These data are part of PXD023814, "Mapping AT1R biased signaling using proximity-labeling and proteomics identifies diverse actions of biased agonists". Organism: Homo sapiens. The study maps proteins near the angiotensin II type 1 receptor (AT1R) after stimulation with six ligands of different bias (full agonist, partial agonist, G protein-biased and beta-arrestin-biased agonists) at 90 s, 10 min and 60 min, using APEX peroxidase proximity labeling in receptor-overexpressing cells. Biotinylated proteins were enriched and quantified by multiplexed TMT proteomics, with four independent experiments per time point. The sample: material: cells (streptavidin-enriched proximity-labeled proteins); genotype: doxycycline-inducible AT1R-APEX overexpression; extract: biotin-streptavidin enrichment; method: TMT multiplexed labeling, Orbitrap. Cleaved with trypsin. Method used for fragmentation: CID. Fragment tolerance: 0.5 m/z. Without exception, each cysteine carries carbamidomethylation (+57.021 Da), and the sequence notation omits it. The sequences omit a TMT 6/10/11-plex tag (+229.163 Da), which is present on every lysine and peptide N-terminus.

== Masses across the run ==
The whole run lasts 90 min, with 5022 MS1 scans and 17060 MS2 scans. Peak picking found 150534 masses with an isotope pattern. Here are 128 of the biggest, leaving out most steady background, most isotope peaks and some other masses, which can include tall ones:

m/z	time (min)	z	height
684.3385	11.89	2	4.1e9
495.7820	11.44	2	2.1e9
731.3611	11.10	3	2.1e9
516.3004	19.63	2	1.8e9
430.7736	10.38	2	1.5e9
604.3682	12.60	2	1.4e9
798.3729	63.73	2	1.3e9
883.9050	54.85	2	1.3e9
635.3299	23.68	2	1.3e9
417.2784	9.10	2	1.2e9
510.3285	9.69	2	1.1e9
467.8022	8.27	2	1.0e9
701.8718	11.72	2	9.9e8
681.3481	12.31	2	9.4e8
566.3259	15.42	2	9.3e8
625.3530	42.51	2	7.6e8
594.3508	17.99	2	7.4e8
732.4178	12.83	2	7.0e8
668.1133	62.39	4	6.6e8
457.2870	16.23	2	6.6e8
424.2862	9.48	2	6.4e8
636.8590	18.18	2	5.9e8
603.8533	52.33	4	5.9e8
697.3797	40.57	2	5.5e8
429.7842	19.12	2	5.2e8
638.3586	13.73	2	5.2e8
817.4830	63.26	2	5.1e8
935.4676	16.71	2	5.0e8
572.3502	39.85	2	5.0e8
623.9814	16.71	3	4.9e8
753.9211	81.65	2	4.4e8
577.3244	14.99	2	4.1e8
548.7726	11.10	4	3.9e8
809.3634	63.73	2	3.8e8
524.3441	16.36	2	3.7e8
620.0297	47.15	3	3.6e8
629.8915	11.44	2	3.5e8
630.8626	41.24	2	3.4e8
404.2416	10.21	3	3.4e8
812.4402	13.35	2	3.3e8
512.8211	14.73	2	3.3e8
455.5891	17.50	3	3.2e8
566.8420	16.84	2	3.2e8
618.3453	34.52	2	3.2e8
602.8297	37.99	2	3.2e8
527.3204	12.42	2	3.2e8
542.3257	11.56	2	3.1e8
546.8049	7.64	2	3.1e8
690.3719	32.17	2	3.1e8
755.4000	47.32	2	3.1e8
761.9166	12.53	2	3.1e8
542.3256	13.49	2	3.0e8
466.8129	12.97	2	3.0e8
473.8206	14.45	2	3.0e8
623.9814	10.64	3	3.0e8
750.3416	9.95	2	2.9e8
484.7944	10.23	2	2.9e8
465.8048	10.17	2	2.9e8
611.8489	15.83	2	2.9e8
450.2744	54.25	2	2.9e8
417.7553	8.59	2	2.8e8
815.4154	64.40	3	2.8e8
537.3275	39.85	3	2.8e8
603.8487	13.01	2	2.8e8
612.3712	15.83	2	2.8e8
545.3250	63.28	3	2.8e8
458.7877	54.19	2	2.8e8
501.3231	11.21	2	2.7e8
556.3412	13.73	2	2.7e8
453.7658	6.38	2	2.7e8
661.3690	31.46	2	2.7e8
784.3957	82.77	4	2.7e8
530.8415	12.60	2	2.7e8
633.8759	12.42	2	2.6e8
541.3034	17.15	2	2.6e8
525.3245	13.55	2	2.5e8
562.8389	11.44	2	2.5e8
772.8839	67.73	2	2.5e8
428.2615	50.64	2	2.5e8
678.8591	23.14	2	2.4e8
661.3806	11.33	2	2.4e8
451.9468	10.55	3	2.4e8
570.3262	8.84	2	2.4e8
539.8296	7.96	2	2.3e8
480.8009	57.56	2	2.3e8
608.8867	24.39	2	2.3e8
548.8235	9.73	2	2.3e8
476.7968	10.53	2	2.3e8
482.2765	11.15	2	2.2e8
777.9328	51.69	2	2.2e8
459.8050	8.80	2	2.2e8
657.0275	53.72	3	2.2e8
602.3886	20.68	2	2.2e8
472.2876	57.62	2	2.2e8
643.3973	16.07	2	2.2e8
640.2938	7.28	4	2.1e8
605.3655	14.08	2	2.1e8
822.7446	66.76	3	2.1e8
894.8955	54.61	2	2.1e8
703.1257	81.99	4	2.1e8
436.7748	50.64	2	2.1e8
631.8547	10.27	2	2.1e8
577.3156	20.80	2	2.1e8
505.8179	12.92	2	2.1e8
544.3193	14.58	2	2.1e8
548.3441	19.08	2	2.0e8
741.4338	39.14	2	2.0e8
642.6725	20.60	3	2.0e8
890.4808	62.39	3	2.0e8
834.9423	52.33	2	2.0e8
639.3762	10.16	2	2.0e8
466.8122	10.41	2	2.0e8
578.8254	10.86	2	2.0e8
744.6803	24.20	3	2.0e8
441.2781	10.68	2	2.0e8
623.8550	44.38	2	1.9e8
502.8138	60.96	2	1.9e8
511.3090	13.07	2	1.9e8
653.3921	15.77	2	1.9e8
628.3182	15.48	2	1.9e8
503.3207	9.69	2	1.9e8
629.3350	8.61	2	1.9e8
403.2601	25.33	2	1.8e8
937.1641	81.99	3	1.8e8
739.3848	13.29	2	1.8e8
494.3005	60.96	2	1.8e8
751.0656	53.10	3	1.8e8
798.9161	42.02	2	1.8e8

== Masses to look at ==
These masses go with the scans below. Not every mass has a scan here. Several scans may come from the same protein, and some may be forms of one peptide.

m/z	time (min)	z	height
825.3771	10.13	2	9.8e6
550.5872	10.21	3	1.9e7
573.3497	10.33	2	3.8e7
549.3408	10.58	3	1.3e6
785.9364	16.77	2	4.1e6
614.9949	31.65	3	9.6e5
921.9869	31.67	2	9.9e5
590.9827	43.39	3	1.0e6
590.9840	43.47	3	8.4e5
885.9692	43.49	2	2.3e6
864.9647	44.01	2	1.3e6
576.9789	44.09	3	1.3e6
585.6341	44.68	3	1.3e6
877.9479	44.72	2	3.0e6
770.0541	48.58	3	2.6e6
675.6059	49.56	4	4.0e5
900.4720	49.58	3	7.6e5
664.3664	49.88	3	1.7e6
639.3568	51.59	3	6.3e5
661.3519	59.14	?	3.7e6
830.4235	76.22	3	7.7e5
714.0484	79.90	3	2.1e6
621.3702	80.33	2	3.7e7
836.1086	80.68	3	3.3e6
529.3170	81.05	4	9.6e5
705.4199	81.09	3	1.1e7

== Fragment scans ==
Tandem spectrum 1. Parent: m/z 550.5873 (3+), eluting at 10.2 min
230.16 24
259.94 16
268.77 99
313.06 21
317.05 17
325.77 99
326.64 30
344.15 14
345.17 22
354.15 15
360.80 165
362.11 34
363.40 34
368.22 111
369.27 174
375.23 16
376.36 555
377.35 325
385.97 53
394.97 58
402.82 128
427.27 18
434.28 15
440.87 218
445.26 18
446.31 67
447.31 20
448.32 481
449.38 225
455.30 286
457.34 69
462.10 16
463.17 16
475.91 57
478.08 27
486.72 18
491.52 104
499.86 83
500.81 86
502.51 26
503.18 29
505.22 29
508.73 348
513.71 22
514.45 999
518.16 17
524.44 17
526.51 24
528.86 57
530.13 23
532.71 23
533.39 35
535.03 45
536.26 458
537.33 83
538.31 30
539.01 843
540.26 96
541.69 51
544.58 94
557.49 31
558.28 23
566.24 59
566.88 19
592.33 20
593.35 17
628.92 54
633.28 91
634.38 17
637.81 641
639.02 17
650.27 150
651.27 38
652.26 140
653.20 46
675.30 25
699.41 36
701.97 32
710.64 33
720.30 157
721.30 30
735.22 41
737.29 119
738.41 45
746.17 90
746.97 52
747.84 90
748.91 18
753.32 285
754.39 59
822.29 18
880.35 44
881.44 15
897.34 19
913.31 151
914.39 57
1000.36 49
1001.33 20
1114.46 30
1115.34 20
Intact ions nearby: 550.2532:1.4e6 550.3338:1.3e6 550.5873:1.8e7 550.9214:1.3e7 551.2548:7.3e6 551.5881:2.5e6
Ranking: {"DCFTCSNCK": "99%"}
Protein: Four and a half LIM domains protein 1 (FHL1, Q13642)
Peaks accounted for: 268.77 = y(2)²⁺ | 325.77 = y(3)²⁺ | 345.17 = b(1) | 368.22 = b(4)-H2O²⁺ | 369.27 = y(4)²⁺ | 376.36 = y(1) | 448.32 = b(5)-H2O²⁺ | 499.86 = y(6)²⁺ | 500.81 = b(6)²⁺ | 505.22 = b(2) | 536.26 = y(2) | 537.33 = y(2) M+1 | 544.58 = prec-H2O³⁺ | 633.28 = y(3)-NH3 | 634.38 = y(3)-NH3 M+1 | 637.81 = b(8)²⁺ | 650.27 = y(3) | 651.27 = y(3) M+1 | 652.26 = b(3) | 720.30 = y(4)-NH3 | 721.30 = y(4)-NH3 M+1 | 737.29 = y(4) | 738.41 = y(4) M+1 | 753.32 = b(4) | 754.39 = b(4) M+1 | 880.35 = y(5)-NH3 | 881.44 = y(5)-NH3 M+1 | 897.34 = y(5) | 913.31 = b(5) | 914.39 = b(5) M+1 | 1000.36 = b(6) | 1001.33 = b(6) M+1 | 1114.46 = b(7) | 1115.34 = b(7) M+1

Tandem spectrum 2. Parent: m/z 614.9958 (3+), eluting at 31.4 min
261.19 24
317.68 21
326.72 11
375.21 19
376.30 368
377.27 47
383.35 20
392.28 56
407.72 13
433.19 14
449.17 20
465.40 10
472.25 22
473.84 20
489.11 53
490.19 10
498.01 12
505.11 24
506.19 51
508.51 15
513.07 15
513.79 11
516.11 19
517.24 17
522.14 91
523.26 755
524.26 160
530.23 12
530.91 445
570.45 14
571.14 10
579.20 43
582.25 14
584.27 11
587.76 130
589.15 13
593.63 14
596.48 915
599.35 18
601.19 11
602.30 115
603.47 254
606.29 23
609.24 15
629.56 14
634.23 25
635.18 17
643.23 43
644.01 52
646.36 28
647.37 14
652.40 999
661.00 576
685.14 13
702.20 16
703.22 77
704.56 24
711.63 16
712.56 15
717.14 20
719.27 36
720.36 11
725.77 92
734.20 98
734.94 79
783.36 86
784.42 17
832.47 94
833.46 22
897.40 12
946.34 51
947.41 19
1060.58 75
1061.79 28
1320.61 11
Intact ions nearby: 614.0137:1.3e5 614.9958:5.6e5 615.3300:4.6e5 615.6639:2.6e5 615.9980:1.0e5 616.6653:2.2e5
Ranking: {"TGTLTENNMEFK": "99%"}
Protein: Phospholipid-transporting ATPase IH (ATP11A, P98196)
Peaks accounted for: 376.30 = y(1) | 377.27 = y(1) M+1 | 392.28 = y(4)²⁺ | 473.84 = b(7)²⁺ | 489.11 = b(3) | 490.19 = b(3) M+1 | 522.14 = b(8)-H2O²⁺ or b(8)-NH3²⁺ | 523.26 = y(2) | 524.26 = y(2) M+1 | 530.91 = b(8)²⁺ | 587.76 = b(9)-H2O²⁺ or b(9)-NH3²⁺ | 596.48 = b(9)²⁺ | 602.30 = b(4) | 634.23 = y(3)-H2O | 652.40 = y(3) | 661.00 = b(10)²⁺ | 703.22 = b(5) | 719.27 = y(10)-H2O²⁺ | 725.77 = b(11)-H2O²⁺ or b(11)-NH3²⁺ | 734.20 = b(11)²⁺ | 783.36 = y(4) | 784.42 = y(4) M+1 | 832.47 = b(6) | 833.46 = b(6) M+1 | 946.34 = b(7) | 947.41 = b(7) M+1 | 1060.58 = b(8)

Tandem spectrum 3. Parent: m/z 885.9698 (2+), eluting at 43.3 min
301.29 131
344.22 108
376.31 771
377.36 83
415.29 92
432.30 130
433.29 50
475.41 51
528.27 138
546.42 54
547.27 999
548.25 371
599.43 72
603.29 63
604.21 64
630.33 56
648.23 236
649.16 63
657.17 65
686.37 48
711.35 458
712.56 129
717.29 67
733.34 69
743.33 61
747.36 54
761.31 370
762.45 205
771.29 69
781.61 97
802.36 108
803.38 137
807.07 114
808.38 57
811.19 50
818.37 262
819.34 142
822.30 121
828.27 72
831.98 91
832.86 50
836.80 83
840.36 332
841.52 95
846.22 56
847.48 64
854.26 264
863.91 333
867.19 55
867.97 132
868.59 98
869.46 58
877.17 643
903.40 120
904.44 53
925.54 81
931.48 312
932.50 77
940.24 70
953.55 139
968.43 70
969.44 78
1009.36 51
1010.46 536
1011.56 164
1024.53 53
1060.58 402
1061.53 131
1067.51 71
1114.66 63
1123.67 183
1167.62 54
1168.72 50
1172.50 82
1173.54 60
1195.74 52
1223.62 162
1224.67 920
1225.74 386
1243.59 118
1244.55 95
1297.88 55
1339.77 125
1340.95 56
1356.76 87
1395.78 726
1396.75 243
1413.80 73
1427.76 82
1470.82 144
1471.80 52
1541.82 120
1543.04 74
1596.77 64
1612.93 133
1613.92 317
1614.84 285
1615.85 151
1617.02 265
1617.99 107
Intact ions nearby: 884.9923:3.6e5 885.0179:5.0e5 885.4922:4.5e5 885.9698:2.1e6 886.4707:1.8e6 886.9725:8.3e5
Ranking: {"AMDTLGIEYGDK": "99%"}
Protein: Guanine nucleotide-binding protein G(o) subunit alpha (GNAO1, P09471)
Peaks accounted for: 301.29 = b(1) | 376.31 = y(1) | 377.36 = y(1) M+1 | 432.30 = b(2) | 433.29 = b(2) M+1 | 547.27 = b(3) | 630.33 = b(4)-H2O | 648.23 = b(4) | 649.16 = b(4) M+1 | 711.35 = y(4) | 733.34 = a(5) | 743.33 = b(5)-H2O | 761.31 = b(5) | 762.45 = b(5) M+1 | 818.37 = b(6) | 819.34 = b(6) M+1 | 822.30 = y(5)-H2O | 840.36 = y(5) | 841.52 = y(5) M+1 | 877.17 = prec-H2O²⁺ | 931.48 = b(7) | 932.50 = b(7) M+1 | 953.55 = y(6) | 1010.46 = y(7) | 1011.56 = y(7) M+1 | 1060.58 = b(8) | 1061.53 = b(8) M+1 | 1123.67 = y(8) | 1223.62 = b(9) | 1224.67 = y(9) | 1225.74 = y(9) M+1 | 1339.77 = y(10) | 1340.95 = y(10) M+1 | 1395.78 = b(11) | 1396.75 = b(11) M+1 | 1470.82 = y(11) | 1471.80 = y(11) M+1

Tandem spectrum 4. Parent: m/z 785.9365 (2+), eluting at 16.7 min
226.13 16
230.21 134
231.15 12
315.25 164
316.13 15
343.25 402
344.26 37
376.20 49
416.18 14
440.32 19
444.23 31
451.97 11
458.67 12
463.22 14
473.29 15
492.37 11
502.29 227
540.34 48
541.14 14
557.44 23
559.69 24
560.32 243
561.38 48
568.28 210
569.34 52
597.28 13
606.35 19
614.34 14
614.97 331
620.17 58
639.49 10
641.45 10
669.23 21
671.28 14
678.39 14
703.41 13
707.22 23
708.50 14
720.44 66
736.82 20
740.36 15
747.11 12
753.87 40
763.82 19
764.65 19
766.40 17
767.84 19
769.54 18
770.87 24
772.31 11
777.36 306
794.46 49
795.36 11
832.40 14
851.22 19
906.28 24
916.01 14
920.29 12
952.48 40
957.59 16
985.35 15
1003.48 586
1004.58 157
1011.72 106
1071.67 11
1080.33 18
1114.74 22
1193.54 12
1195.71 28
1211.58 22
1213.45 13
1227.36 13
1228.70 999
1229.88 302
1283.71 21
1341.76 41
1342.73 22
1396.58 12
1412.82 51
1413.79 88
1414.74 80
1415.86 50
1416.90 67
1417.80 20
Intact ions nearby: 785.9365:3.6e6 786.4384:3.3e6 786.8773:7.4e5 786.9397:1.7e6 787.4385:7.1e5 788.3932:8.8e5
Ranking: {"LPQPEGCPSK": "99%"}
Protein: Inactive tyrosine-protein kinase 7 (PTK7, Q13308)
Peaks accounted for: 315.25 = a(1) | 343.25 = b(1) | 376.20 = y(1) | 502.29 = y(7)²⁺ | 540.34 = a(3) | 557.44 = y(8)-H2O²⁺ | 560.32 = y(3) | 561.38 = y(3) M+1 | 568.28 = b(3) | 569.34 = b(3) M+1 | 614.97 = y(9)²⁺ | 720.44 = y(4) | 777.36 = y(5) | 794.46 = b(5) | 795.36 = b(5) M+1 | 906.28 = y(6) | 1003.48 = y(7) | 1004.58 = y(7) M+1 | 1011.72 = b(7) | 1195.71 = b(9) | 1211.58 = y(9)-NH3 | 1228.70 = y(9) | 1229.88 = y(9) M+1

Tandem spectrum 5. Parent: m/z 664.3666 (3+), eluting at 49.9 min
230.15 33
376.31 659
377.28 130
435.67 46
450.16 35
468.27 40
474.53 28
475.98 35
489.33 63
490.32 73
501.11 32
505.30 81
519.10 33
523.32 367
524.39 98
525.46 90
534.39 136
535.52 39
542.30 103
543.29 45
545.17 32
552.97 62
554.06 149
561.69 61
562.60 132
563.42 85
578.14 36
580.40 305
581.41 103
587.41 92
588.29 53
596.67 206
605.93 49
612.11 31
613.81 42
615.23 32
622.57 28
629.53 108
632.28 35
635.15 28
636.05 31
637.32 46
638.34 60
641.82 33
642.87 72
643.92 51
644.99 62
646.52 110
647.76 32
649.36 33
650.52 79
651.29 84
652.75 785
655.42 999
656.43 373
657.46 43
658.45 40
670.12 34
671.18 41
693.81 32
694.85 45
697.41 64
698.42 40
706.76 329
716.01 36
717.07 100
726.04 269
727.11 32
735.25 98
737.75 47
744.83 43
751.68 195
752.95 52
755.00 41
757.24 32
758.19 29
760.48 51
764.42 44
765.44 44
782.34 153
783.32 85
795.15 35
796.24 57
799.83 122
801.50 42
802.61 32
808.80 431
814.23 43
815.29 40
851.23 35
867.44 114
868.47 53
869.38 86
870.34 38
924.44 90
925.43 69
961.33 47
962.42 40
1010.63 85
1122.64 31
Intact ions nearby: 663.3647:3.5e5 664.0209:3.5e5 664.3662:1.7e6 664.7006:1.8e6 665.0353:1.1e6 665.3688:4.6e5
Ranking: {"ALQIPDGPTSDSGFK": "99%"}
Protein: Importin-9 (IPO9, Q96P70)
Peaks accounted for: 376.31 = y(1) | 377.28 = y(1) M+1 | 505.30 = y(2)-H2O | 523.32 = y(2) | 524.39 = y(2) M+1 | 534.39 = y(8)²⁺ | 542.30 = b(3) | 543.29 = b(3) M+1 | 580.40 = y(3) | 581.41 = y(3) M+1 | 655.42 = b(4) | 656.43 = b(4) M+1 | 706.76 = b(12)²⁺ | 735.25 = b(13)²⁺ or b(5)-NH3 | 764.42 = y(5)-H2O | 782.34 = y(5) | 783.32 = y(5) M+1 | 808.80 = b(14)²⁺ | 867.44 = b(6) | 868.47 = b(6) M+1 | 869.38 = y(6) | 870.34 = y(6) M+1 | 924.44 = b(7) | 1122.64 = b(9)

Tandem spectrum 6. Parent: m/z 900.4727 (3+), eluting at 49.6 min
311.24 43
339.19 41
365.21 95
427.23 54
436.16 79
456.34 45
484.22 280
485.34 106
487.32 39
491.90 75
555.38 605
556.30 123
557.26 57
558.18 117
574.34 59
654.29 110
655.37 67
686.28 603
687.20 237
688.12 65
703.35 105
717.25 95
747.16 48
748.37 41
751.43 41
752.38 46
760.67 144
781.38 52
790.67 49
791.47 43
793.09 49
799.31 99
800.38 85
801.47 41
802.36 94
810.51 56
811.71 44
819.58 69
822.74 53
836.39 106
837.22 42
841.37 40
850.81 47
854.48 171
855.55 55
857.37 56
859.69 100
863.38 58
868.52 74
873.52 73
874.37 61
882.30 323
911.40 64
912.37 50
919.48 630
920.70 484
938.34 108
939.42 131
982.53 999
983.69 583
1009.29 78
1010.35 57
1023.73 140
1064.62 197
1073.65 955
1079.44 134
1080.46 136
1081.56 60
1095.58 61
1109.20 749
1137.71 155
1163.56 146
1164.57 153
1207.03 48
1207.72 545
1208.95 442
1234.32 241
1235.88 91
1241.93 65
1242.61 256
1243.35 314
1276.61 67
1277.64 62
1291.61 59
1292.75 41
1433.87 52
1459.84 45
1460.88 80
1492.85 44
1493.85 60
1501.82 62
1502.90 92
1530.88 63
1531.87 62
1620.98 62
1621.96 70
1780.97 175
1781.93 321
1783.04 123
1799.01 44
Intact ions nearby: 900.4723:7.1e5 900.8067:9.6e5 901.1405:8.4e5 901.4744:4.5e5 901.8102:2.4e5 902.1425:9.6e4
Ranking: {"GSIAQPAGAPQPQSTCPPAVAGPLPT": "99%"}
Protein: Neurogenic locus notch homolog protein 2 (NOTCH2, Q04721)
Peaks accounted for: 427.23 = y(4) | 484.22 = y(5) | 485.34 = y(5) M+1 | 487.32 = b(3) | 555.38 = y(6) | 556.30 = y(6) M+1 | 558.18 = b(4) | 654.29 = y(7) | 686.28 = b(5) | 687.20 = b(5) M+1 | 717.25 = b(13)²⁺ | 751.43 = b(14)-H2O²⁺ | 760.67 = b(14)²⁺ | 836.39 = b(7)-H2O | 837.22 = b(7)-H2O M+1 | 854.48 = b(7) | 855.55 = b(7) M+1 | 882.30 = b(16)-H2O²⁺ | 911.40 = b(8) | 919.48 = y(10) | 939.42 = b(17)²⁺ | 982.53 = b(9) | 983.69 = b(9) M+1 | 1023.73 = b(19)²⁺ | 1079.44 = y(11) or b(10) | 1207.72 = b(11) | 1242.61 = b(24)²⁺ | 1492.85 = y(15) | 1501.82 = b(14)-H2O | 1780.97 = b(16)

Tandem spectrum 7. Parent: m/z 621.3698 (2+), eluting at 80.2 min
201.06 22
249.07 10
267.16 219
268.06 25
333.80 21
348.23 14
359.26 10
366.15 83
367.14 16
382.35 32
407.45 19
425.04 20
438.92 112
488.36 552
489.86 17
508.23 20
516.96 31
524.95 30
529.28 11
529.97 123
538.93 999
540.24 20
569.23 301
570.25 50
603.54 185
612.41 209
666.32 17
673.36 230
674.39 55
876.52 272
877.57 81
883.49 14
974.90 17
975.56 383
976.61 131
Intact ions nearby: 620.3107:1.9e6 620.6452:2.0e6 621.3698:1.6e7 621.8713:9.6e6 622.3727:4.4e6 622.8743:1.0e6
Ranking: {"EPLPPIVTF": "99%"}
Protein: Neurogenic locus notch homolog protein 2 (NOTCH2, Q04721)
Peaks accounted for: 267.16 = y(2) | 366.15 = y(3) | 367.14 = y(3) M+1 | 569.23 = b(3) | 570.25 = b(3) M+1 | 612.41 = prec-H2O²⁺ | 673.36 = y(6) | 674.39 = y(6) M+1 | 876.52 = b(6) | 877.57 = b(6) M+1 | 975.56 = b(7) | 976.61 = b(7) M+1

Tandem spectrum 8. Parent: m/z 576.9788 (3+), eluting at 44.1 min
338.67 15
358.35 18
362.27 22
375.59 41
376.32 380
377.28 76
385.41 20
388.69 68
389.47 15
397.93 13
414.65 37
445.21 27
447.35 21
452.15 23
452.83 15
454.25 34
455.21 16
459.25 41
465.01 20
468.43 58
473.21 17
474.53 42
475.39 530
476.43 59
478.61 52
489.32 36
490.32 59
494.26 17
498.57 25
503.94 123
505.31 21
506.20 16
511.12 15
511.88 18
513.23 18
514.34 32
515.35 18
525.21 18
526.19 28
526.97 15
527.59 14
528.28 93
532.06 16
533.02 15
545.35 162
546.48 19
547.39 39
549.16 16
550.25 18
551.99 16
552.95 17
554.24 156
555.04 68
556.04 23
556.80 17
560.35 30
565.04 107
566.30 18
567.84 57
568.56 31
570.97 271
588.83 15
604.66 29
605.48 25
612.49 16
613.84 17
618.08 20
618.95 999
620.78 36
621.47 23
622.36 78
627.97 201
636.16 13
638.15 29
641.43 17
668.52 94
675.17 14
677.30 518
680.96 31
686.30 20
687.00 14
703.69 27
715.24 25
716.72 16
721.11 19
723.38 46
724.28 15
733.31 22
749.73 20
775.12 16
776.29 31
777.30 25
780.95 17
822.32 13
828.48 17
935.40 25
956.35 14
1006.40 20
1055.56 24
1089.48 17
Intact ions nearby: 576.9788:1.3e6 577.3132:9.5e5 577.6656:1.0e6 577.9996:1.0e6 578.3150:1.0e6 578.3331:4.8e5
Ranking: {"DCSETLATFVK": "99%"}
Protein: Inactive rhomboid protein 2 (RHBDF2, Q6PJF5)
Peaks accounted for: 376.32 = y(1) | 377.28 = y(1) M+1 | 454.25 = y(6)²⁺ | 475.39 = y(2) | 476.43 = y(2) M+1 | 503.94 = b(7)²⁺ | 505.31 = b(2) | 545.35 = b(8)-H2O²⁺ | 554.24 = b(8)²⁺ | 570.97 = prec-H2O³⁺ | 618.95 = b(9)-H2O²⁺ | 622.36 = y(3) | 627.97 = b(9)²⁺ | 668.52 = b(10)-H2O²⁺ | 677.30 = b(10)²⁺ | 723.38 = y(4) | 724.28 = y(4) M+1 | 935.40 = b(6) | 1006.40 = b(7)

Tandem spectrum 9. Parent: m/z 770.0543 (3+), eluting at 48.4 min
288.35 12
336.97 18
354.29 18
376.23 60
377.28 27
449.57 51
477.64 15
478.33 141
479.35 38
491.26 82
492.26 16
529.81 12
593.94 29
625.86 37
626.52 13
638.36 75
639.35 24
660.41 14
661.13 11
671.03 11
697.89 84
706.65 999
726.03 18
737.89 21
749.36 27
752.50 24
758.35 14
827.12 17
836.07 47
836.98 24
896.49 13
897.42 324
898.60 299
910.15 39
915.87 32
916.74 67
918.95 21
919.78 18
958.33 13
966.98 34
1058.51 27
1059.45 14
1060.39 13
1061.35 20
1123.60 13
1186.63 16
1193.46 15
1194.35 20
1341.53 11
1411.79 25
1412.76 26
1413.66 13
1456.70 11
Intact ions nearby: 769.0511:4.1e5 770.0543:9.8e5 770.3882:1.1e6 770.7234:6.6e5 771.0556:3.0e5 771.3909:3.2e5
Ranking: {"FTPPPQPQQCMEFDK": "99%"}
Protein: Inactive tyrosine-protein kinase 7 (PTK7, Q13308)
Peaks accounted for: 376.23 = y(1) | 478.33 = b(2) | 479.35 = b(2) M+1 | 491.26 = y(2) | 492.26 = y(2) M+1 | 593.94 = y(7)²⁺ | 625.86 = b(9)²⁺ | 638.36 = y(3) | 639.35 = y(3) M+1 | 706.65 = y(9)²⁺ | 749.36 = y(4)-H2O | 836.07 = b(12)²⁺ | 897.42 = b(6) | 915.87 = y(13)²⁺ | 1058.51 = y(6) | 1059.45 = y(6) M+1 | 1411.79 = y(9) | 1412.76 = y(9) M+1

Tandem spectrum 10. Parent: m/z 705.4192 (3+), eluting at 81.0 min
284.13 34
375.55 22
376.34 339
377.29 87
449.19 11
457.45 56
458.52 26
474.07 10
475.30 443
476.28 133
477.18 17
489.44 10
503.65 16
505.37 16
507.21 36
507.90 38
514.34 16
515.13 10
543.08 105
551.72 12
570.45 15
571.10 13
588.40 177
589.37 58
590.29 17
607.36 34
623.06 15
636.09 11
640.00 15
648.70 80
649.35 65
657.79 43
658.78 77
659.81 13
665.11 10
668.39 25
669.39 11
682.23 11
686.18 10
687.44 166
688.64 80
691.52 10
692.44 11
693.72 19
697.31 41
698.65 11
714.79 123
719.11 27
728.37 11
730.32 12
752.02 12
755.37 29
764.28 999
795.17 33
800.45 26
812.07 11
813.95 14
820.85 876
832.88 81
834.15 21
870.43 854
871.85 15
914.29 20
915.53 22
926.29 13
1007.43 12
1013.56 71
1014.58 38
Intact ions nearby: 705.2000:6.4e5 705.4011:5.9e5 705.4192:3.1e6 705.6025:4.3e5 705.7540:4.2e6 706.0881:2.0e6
Ranking: {"AQGLEEGVAETLVLVK": "99%"}
Protein: Inactive tyrosine-protein kinase 7 (PTK7, Q13308)
Peaks accounted for: 376.34 = y(1) | 377.29 = y(1) M+1 | 475.30 = y(2) | 476.28 = y(2) M+1 | 507.21 = b(8)²⁺ | 543.08 = b(9)²⁺ or y(8)-NH3²⁺ | 588.40 = y(3) | 589.37 = y(3) M+1 | 607.36 = b(10)²⁺ | 648.70 = b(11)-H2O²⁺ | 657.79 = b(11)²⁺ | 687.44 = y(4) | 714.79 = b(12)²⁺ | 764.28 = b(13)²⁺ | 800.45 = y(5) | 820.85 = b(14)²⁺ | 870.43 = b(15)²⁺ | 1013.56 = b(8) | 1014.58 = b(8) M+1

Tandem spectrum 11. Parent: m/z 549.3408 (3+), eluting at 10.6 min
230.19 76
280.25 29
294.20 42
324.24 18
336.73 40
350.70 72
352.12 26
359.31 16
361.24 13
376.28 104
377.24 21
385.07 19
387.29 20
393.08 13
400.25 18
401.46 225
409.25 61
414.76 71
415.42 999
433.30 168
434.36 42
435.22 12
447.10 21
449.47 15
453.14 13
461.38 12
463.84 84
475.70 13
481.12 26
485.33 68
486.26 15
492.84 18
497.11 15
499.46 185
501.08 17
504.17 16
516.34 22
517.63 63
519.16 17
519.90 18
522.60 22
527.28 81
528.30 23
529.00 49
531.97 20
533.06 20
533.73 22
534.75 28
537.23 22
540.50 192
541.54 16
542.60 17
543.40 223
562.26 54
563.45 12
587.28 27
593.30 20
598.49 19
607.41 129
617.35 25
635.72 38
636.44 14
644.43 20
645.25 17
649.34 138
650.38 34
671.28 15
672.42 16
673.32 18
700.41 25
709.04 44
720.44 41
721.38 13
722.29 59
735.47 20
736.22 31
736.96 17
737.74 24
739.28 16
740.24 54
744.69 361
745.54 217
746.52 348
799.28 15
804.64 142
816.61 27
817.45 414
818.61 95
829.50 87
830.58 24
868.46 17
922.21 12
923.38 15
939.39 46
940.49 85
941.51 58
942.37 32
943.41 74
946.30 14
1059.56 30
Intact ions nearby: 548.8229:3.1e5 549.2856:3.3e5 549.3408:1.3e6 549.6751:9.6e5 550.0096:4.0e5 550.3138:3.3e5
Ranking: {"KLEPASEGK": "99%"}
Protein: Caskin-1 (CASKIN1, Q8WXD9)
Peaks accounted for: 294.20 = b(1)²⁺ | 376.28 = y(1) | 377.24 = y(1) M+1 | 409.25 = y(6)²⁺ | 415.42 = b(3)²⁺ | 433.30 = y(2) | 434.36 = y(2) M+1 | 463.84 = b(4)²⁺ | 499.46 = b(5)²⁺ | 562.26 = y(3) | 563.45 = y(3) M+1 | 607.41 = b(7)²⁺ | 649.34 = y(4) | 650.38 = y(4) M+1 | 700.41 = b(2) | 720.44 = y(5) | 721.38 = y(5) M+1 | 817.45 = y(6) | 818.61 = y(6) M+1 | 829.50 = b(3) | 830.58 = b(3) M+1 | 1059.56 = y(8)

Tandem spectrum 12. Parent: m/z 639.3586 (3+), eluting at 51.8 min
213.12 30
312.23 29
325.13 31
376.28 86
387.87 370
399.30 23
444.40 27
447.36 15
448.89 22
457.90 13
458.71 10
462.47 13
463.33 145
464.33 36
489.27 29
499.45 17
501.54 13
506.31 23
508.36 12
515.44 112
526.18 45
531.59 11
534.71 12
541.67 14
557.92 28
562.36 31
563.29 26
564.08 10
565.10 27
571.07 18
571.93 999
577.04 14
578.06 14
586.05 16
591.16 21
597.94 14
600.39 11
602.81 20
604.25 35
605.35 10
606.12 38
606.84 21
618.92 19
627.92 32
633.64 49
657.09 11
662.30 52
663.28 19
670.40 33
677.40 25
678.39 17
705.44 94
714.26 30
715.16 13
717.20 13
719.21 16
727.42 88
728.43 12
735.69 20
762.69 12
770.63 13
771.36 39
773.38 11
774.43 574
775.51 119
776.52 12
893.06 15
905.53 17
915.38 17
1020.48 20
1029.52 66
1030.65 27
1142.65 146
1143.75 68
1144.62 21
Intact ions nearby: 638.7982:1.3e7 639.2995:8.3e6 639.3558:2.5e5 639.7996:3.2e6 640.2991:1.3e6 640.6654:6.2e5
Ranking: {"NTMEPLNIPDVSK": "99%"}
Protein: cGMP-specific 3',5'-cyclic phosphodiesterase (PDE5A, O76074)
Peaks accounted for: 376.28 = y(1) | 387.87 = y(5)²⁺ | 444.40 = y(6)²⁺ | 463.33 = y(2) | 464.33 = y(2) M+1 | 506.31 = b(7)-H2O²⁺ | 515.44 = b(7)²⁺ | 557.92 = y(8)²⁺ | 562.36 = y(3) | 571.93 = b(8)²⁺ | 677.40 = y(4) | 705.44 = b(4) | 727.42 = b(11)²⁺ or y(11)-H2O²⁺ | 774.43 = y(5) | 775.51 = y(5) M+1 | 1029.52 = b(7) | 1030.65 = b(7) M+1 | 1142.65 = b(8) | 1143.75 = b(8) M+1

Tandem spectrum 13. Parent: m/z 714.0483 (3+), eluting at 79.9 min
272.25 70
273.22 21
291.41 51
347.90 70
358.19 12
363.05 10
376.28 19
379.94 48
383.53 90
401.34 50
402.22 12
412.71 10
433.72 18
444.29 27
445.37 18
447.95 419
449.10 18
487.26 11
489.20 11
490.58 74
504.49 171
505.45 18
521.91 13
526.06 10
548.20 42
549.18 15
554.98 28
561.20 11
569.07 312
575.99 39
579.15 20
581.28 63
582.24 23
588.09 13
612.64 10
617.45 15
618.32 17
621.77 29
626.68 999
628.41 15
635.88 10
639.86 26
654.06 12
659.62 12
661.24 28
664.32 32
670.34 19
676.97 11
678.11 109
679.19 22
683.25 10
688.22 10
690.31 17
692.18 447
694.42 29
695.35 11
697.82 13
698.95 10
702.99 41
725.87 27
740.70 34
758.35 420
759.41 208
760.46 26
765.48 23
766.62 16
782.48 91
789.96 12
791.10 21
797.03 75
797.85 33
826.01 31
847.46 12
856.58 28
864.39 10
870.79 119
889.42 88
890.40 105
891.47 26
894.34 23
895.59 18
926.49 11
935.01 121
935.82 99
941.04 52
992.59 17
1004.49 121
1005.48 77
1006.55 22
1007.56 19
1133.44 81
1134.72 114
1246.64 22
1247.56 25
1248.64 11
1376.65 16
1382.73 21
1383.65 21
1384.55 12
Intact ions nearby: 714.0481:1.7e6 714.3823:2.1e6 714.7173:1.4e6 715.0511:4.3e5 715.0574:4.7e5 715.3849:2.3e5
Ranking: {"TLHLAEIEDMPLFEPR": "99%"}
Protein: Inactive tyrosine-protein kinase 7 (PTK7, Q13308)
Peaks accounted for: 272.25 = y(2) | 383.53 = b(5)²⁺ | 444.29 = b(2) | 447.95 = b(6)²⁺ | 504.49 = b(7)²⁺ | 548.20 = y(4) | 549.18 = y(4) M+1 | 569.07 = b(8)²⁺ | 581.28 = b(3) | 582.24 = b(3) M+1 | 626.68 = b(9)²⁺ | 661.24 = y(5) | 692.18 = b(10)²⁺ | 694.42 = b(4) | 695.35 = b(4) M+1 | 758.35 = y(6) | 759.41 = y(6) M+1 | 765.48 = b(5) | 797.03 = b(12)²⁺ | 870.79 = b(13)²⁺ | 889.42 = y(7) | 894.34 = b(6) | 935.01 = b(14)²⁺ | 1004.49 = y(8) | 1005.48 = y(8) M+1 | 1133.44 = y(9) | 1246.64 = y(10) | 1382.73 = b(10) | 1383.65 = b(10) M+1

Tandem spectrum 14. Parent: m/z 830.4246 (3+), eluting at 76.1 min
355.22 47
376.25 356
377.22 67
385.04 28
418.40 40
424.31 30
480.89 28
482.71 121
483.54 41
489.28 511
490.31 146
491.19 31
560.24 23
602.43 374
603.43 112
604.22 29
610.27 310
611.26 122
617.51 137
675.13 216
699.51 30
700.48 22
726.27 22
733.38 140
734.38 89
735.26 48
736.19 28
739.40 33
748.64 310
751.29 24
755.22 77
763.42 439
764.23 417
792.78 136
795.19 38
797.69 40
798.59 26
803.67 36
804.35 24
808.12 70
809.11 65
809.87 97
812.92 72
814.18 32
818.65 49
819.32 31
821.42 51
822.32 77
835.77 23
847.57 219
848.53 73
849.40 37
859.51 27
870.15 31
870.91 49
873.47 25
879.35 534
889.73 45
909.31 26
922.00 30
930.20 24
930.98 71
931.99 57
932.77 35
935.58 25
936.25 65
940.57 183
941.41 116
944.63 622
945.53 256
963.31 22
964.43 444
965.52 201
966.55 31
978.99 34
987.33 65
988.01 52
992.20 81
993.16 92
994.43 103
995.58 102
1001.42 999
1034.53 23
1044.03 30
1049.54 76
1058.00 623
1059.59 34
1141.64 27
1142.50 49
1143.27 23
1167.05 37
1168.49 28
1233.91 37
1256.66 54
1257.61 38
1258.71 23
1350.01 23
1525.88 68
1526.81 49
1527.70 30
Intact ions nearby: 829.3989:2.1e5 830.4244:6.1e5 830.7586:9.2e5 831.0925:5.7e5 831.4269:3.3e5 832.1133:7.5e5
Ranking: {"GHGEPQEPGDDFFNMLIK": "99%"}
Protein: G-protein-signaling modulator 1 (GPSM1, Q86YR5)
Peaks accounted for: 376.25 = y(1) | 377.22 = y(1) M+1 | 482.71 = b(7)²⁺ | 489.28 = y(2) | 490.31 = y(2) M+1 | 602.43 = y(3) | 603.43 = y(3) M+1 | 610.27 = b(4) | 611.26 = b(4) M+1 | 617.51 = b(10)²⁺ | 675.13 = b(11)²⁺ | 733.38 = y(4) | 748.64 = b(12)²⁺ | 763.42 = y(11)²⁺ | 847.57 = y(5) | 848.53 = y(5) M+1 | 879.35 = b(14)²⁺ | 940.57 = y(14)²⁺ | 944.63 = b(15)²⁺ | 964.43 = b(7) | 965.52 = b(7) M+1 | 992.20 = b(16)-H2O²⁺ | 994.43 = y(6) | 1001.42 = b(16)²⁺ | 1141.64 = y(7) | 1256.66 = y(8) | 1257.61 = y(8) M+1 | 1525.88 = y(11) | 1526.81 = y(11) M+1

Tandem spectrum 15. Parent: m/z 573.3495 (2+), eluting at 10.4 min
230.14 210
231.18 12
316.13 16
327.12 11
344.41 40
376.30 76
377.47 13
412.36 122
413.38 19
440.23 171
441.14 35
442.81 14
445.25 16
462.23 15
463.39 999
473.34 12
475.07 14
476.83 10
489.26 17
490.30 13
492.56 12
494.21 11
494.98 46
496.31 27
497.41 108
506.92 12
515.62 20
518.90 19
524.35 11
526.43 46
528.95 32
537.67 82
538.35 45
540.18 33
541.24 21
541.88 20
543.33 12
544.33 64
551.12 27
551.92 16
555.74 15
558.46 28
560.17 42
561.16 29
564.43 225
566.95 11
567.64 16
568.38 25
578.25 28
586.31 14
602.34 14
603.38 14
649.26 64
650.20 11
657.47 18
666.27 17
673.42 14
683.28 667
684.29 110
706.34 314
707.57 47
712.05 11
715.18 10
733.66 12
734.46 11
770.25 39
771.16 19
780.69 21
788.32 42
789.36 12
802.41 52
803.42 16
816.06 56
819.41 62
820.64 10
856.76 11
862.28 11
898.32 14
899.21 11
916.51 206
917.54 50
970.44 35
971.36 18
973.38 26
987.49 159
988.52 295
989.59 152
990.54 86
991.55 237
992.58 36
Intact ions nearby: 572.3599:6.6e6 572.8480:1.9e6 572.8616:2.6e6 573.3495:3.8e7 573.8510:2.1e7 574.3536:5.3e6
Ranking: {"PIGADSK": "50%", "PLGADSK": "50%"}
Mass alone cannot separate the I and L versions.
Protein: Four and a half LIM domains protein 1 (FHL1, Q13642) (or a close relative)
Peaks accounted for, taking the likeliest candidate: 376.30 = y(1) | 377.47 = y(1) M+1 | 412.36 = a(2) | 440.23 = b(2) | 441.14 = b(2) M+1 | 463.39 = y(2) | 497.41 = b(3) | 564.43 = prec-H2O²⁺ | 568.38 = b(4) | 578.25 = y(3) | 649.26 = y(4) | 650.20 = y(4) M+1 | 683.28 = b(5) | 684.29 = b(5) M+1 | 706.34 = y(5) | 770.25 = b(6) | 771.16 = b(6) M+1 | 802.41 = y(6)-NH3 | 803.42 = y(6)-NH3 M+1 | 819.41 = y(6)

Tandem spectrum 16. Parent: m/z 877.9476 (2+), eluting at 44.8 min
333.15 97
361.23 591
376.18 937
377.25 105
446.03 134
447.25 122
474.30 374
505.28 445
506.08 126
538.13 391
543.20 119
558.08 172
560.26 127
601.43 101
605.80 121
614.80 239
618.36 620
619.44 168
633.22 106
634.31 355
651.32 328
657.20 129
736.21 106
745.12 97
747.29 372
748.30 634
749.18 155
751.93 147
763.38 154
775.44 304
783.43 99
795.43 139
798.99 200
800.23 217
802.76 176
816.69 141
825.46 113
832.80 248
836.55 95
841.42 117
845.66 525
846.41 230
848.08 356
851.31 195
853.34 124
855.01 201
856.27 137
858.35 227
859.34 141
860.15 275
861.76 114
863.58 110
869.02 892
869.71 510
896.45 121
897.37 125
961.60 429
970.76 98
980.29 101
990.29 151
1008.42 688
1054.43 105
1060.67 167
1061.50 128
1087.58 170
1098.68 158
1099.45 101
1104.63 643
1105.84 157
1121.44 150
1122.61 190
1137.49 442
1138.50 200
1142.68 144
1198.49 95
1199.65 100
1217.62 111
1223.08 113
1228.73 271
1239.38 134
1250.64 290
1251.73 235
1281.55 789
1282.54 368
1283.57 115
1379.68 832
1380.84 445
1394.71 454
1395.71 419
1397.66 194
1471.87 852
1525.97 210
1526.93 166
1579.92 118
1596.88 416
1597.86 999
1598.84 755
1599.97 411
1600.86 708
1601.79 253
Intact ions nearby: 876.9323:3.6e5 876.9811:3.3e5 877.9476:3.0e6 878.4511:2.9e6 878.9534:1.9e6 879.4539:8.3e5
Ranking: {"MICNMEELEK": "99%"}
Protein: Importin-9 (IPO9, Q96P70)
Peaks accounted for: 333.15 = a(1) | 361.23 = b(1) | 376.18 = y(1) | 377.25 = y(1) M+1 | 474.30 = b(2) | 505.28 = y(2) | 618.36 = y(3) | 619.44 = y(3) M+1 | 634.31 = b(3) | 747.29 = y(4) | 748.30 = b(4) | 749.18 = b(4) M+1 | 869.02 = prec-H2O²⁺ | 1008.42 = b(6) | 1121.44 = y(7) | 1137.49 = b(7) | 1138.50 = b(7) M+1 | 1250.64 = b(8) | 1251.73 = b(8) M+1 | 1281.55 = y(8) | 1282.54 = y(8) M+1 | 1379.68 = b(9) | 1380.84 = b(9) M+1 | 1394.71 = y(9) | 1395.71 = y(9) M+1

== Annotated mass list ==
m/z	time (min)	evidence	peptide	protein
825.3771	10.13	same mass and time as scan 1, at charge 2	DCFTCSNCK	FHL1
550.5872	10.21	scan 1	DCFTCSNCK	FHL1
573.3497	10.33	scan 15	PIGADSK (I or L uncertain)	FHL1 (or a close relative)
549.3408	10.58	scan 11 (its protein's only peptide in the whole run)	KLEPASEGK	CASKIN1 (rests on one peptide)
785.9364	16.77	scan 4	LPQPEGCPSK	PTK7
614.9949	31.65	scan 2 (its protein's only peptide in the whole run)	TGTLTENNMEFK	ATP11A (rests on one peptide)
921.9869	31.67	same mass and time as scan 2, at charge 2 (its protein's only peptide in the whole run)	TGTLTENNMEFK	ATP11A (rests on one peptide)
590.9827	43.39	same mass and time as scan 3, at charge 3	AMDTLGIEYGDK	GNAO1
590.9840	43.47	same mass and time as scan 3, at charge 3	AMDTLGIEYGDK	GNAO1
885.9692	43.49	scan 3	AMDTLGIEYGDK	GNAO1
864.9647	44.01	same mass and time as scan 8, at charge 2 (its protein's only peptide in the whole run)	DCSETLATFVK	RHBDF2 (rests on one peptide)
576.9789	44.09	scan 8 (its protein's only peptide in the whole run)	DCSETLATFVK	RHBDF2 (rests on one peptide)
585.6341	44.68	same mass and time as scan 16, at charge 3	MICNMEELEK	IPO9
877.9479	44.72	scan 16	MICNMEELEK	IPO9
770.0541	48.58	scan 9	FTPPPQPQQCMEFDK	PTK7
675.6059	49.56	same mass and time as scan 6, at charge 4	GSIAQPAGAPQPQSTCPPAVAGPLPT	NOTCH2
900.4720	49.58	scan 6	GSIAQPAGAPQPQSTCPPAVAGPLPT	NOTCH2
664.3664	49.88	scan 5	ALQIPDGPTSDSGFK	IPO9
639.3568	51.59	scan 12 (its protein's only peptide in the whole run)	NTMEPLNIPDVSK	PDE5A (rests on one peptide)
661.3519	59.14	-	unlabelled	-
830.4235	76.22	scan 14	GHGEPQEPGDDFFNMLIK	GPSM1
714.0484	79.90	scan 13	TLHLAEIEDMPLFEPR	PTK7
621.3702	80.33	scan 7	EPLPPIVTF	NOTCH2
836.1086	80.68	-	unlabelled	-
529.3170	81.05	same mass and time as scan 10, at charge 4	AQGLEEGVAETLVLVK	PTK7
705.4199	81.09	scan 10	AQGLEEGVAETLVLVK	PTK7

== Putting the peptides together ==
- Scans 1 and 15: 2 peptides of Four and a half LIM domains protein 1 (FHL1, Q13642). These scans cover residues 46-52 and 125-133 of its 323 residues. 1 of the peptides could also come from a close relative.
- Scans 4, 9, 10 and 13: 4 peptides of Inactive tyrosine-protein kinase 7 (PTK7, Q13308). These scans cover residues 316-331, 504-518, 815-830 and 1026-1035 of its 1070 residues.
- Scans 5 and 16: 2 peptides of Importin-9 (IPO9, Q96P70). These scans cover residues 221-230 and 251-265 of its 1041 residues.
- Scans 6 and 7: 2 peptides of Neurogenic locus notch homolog protein 2 (NOTCH2, Q04721). These scans cover residues 2299-2307 and 2313-2338 of its 2471 residues.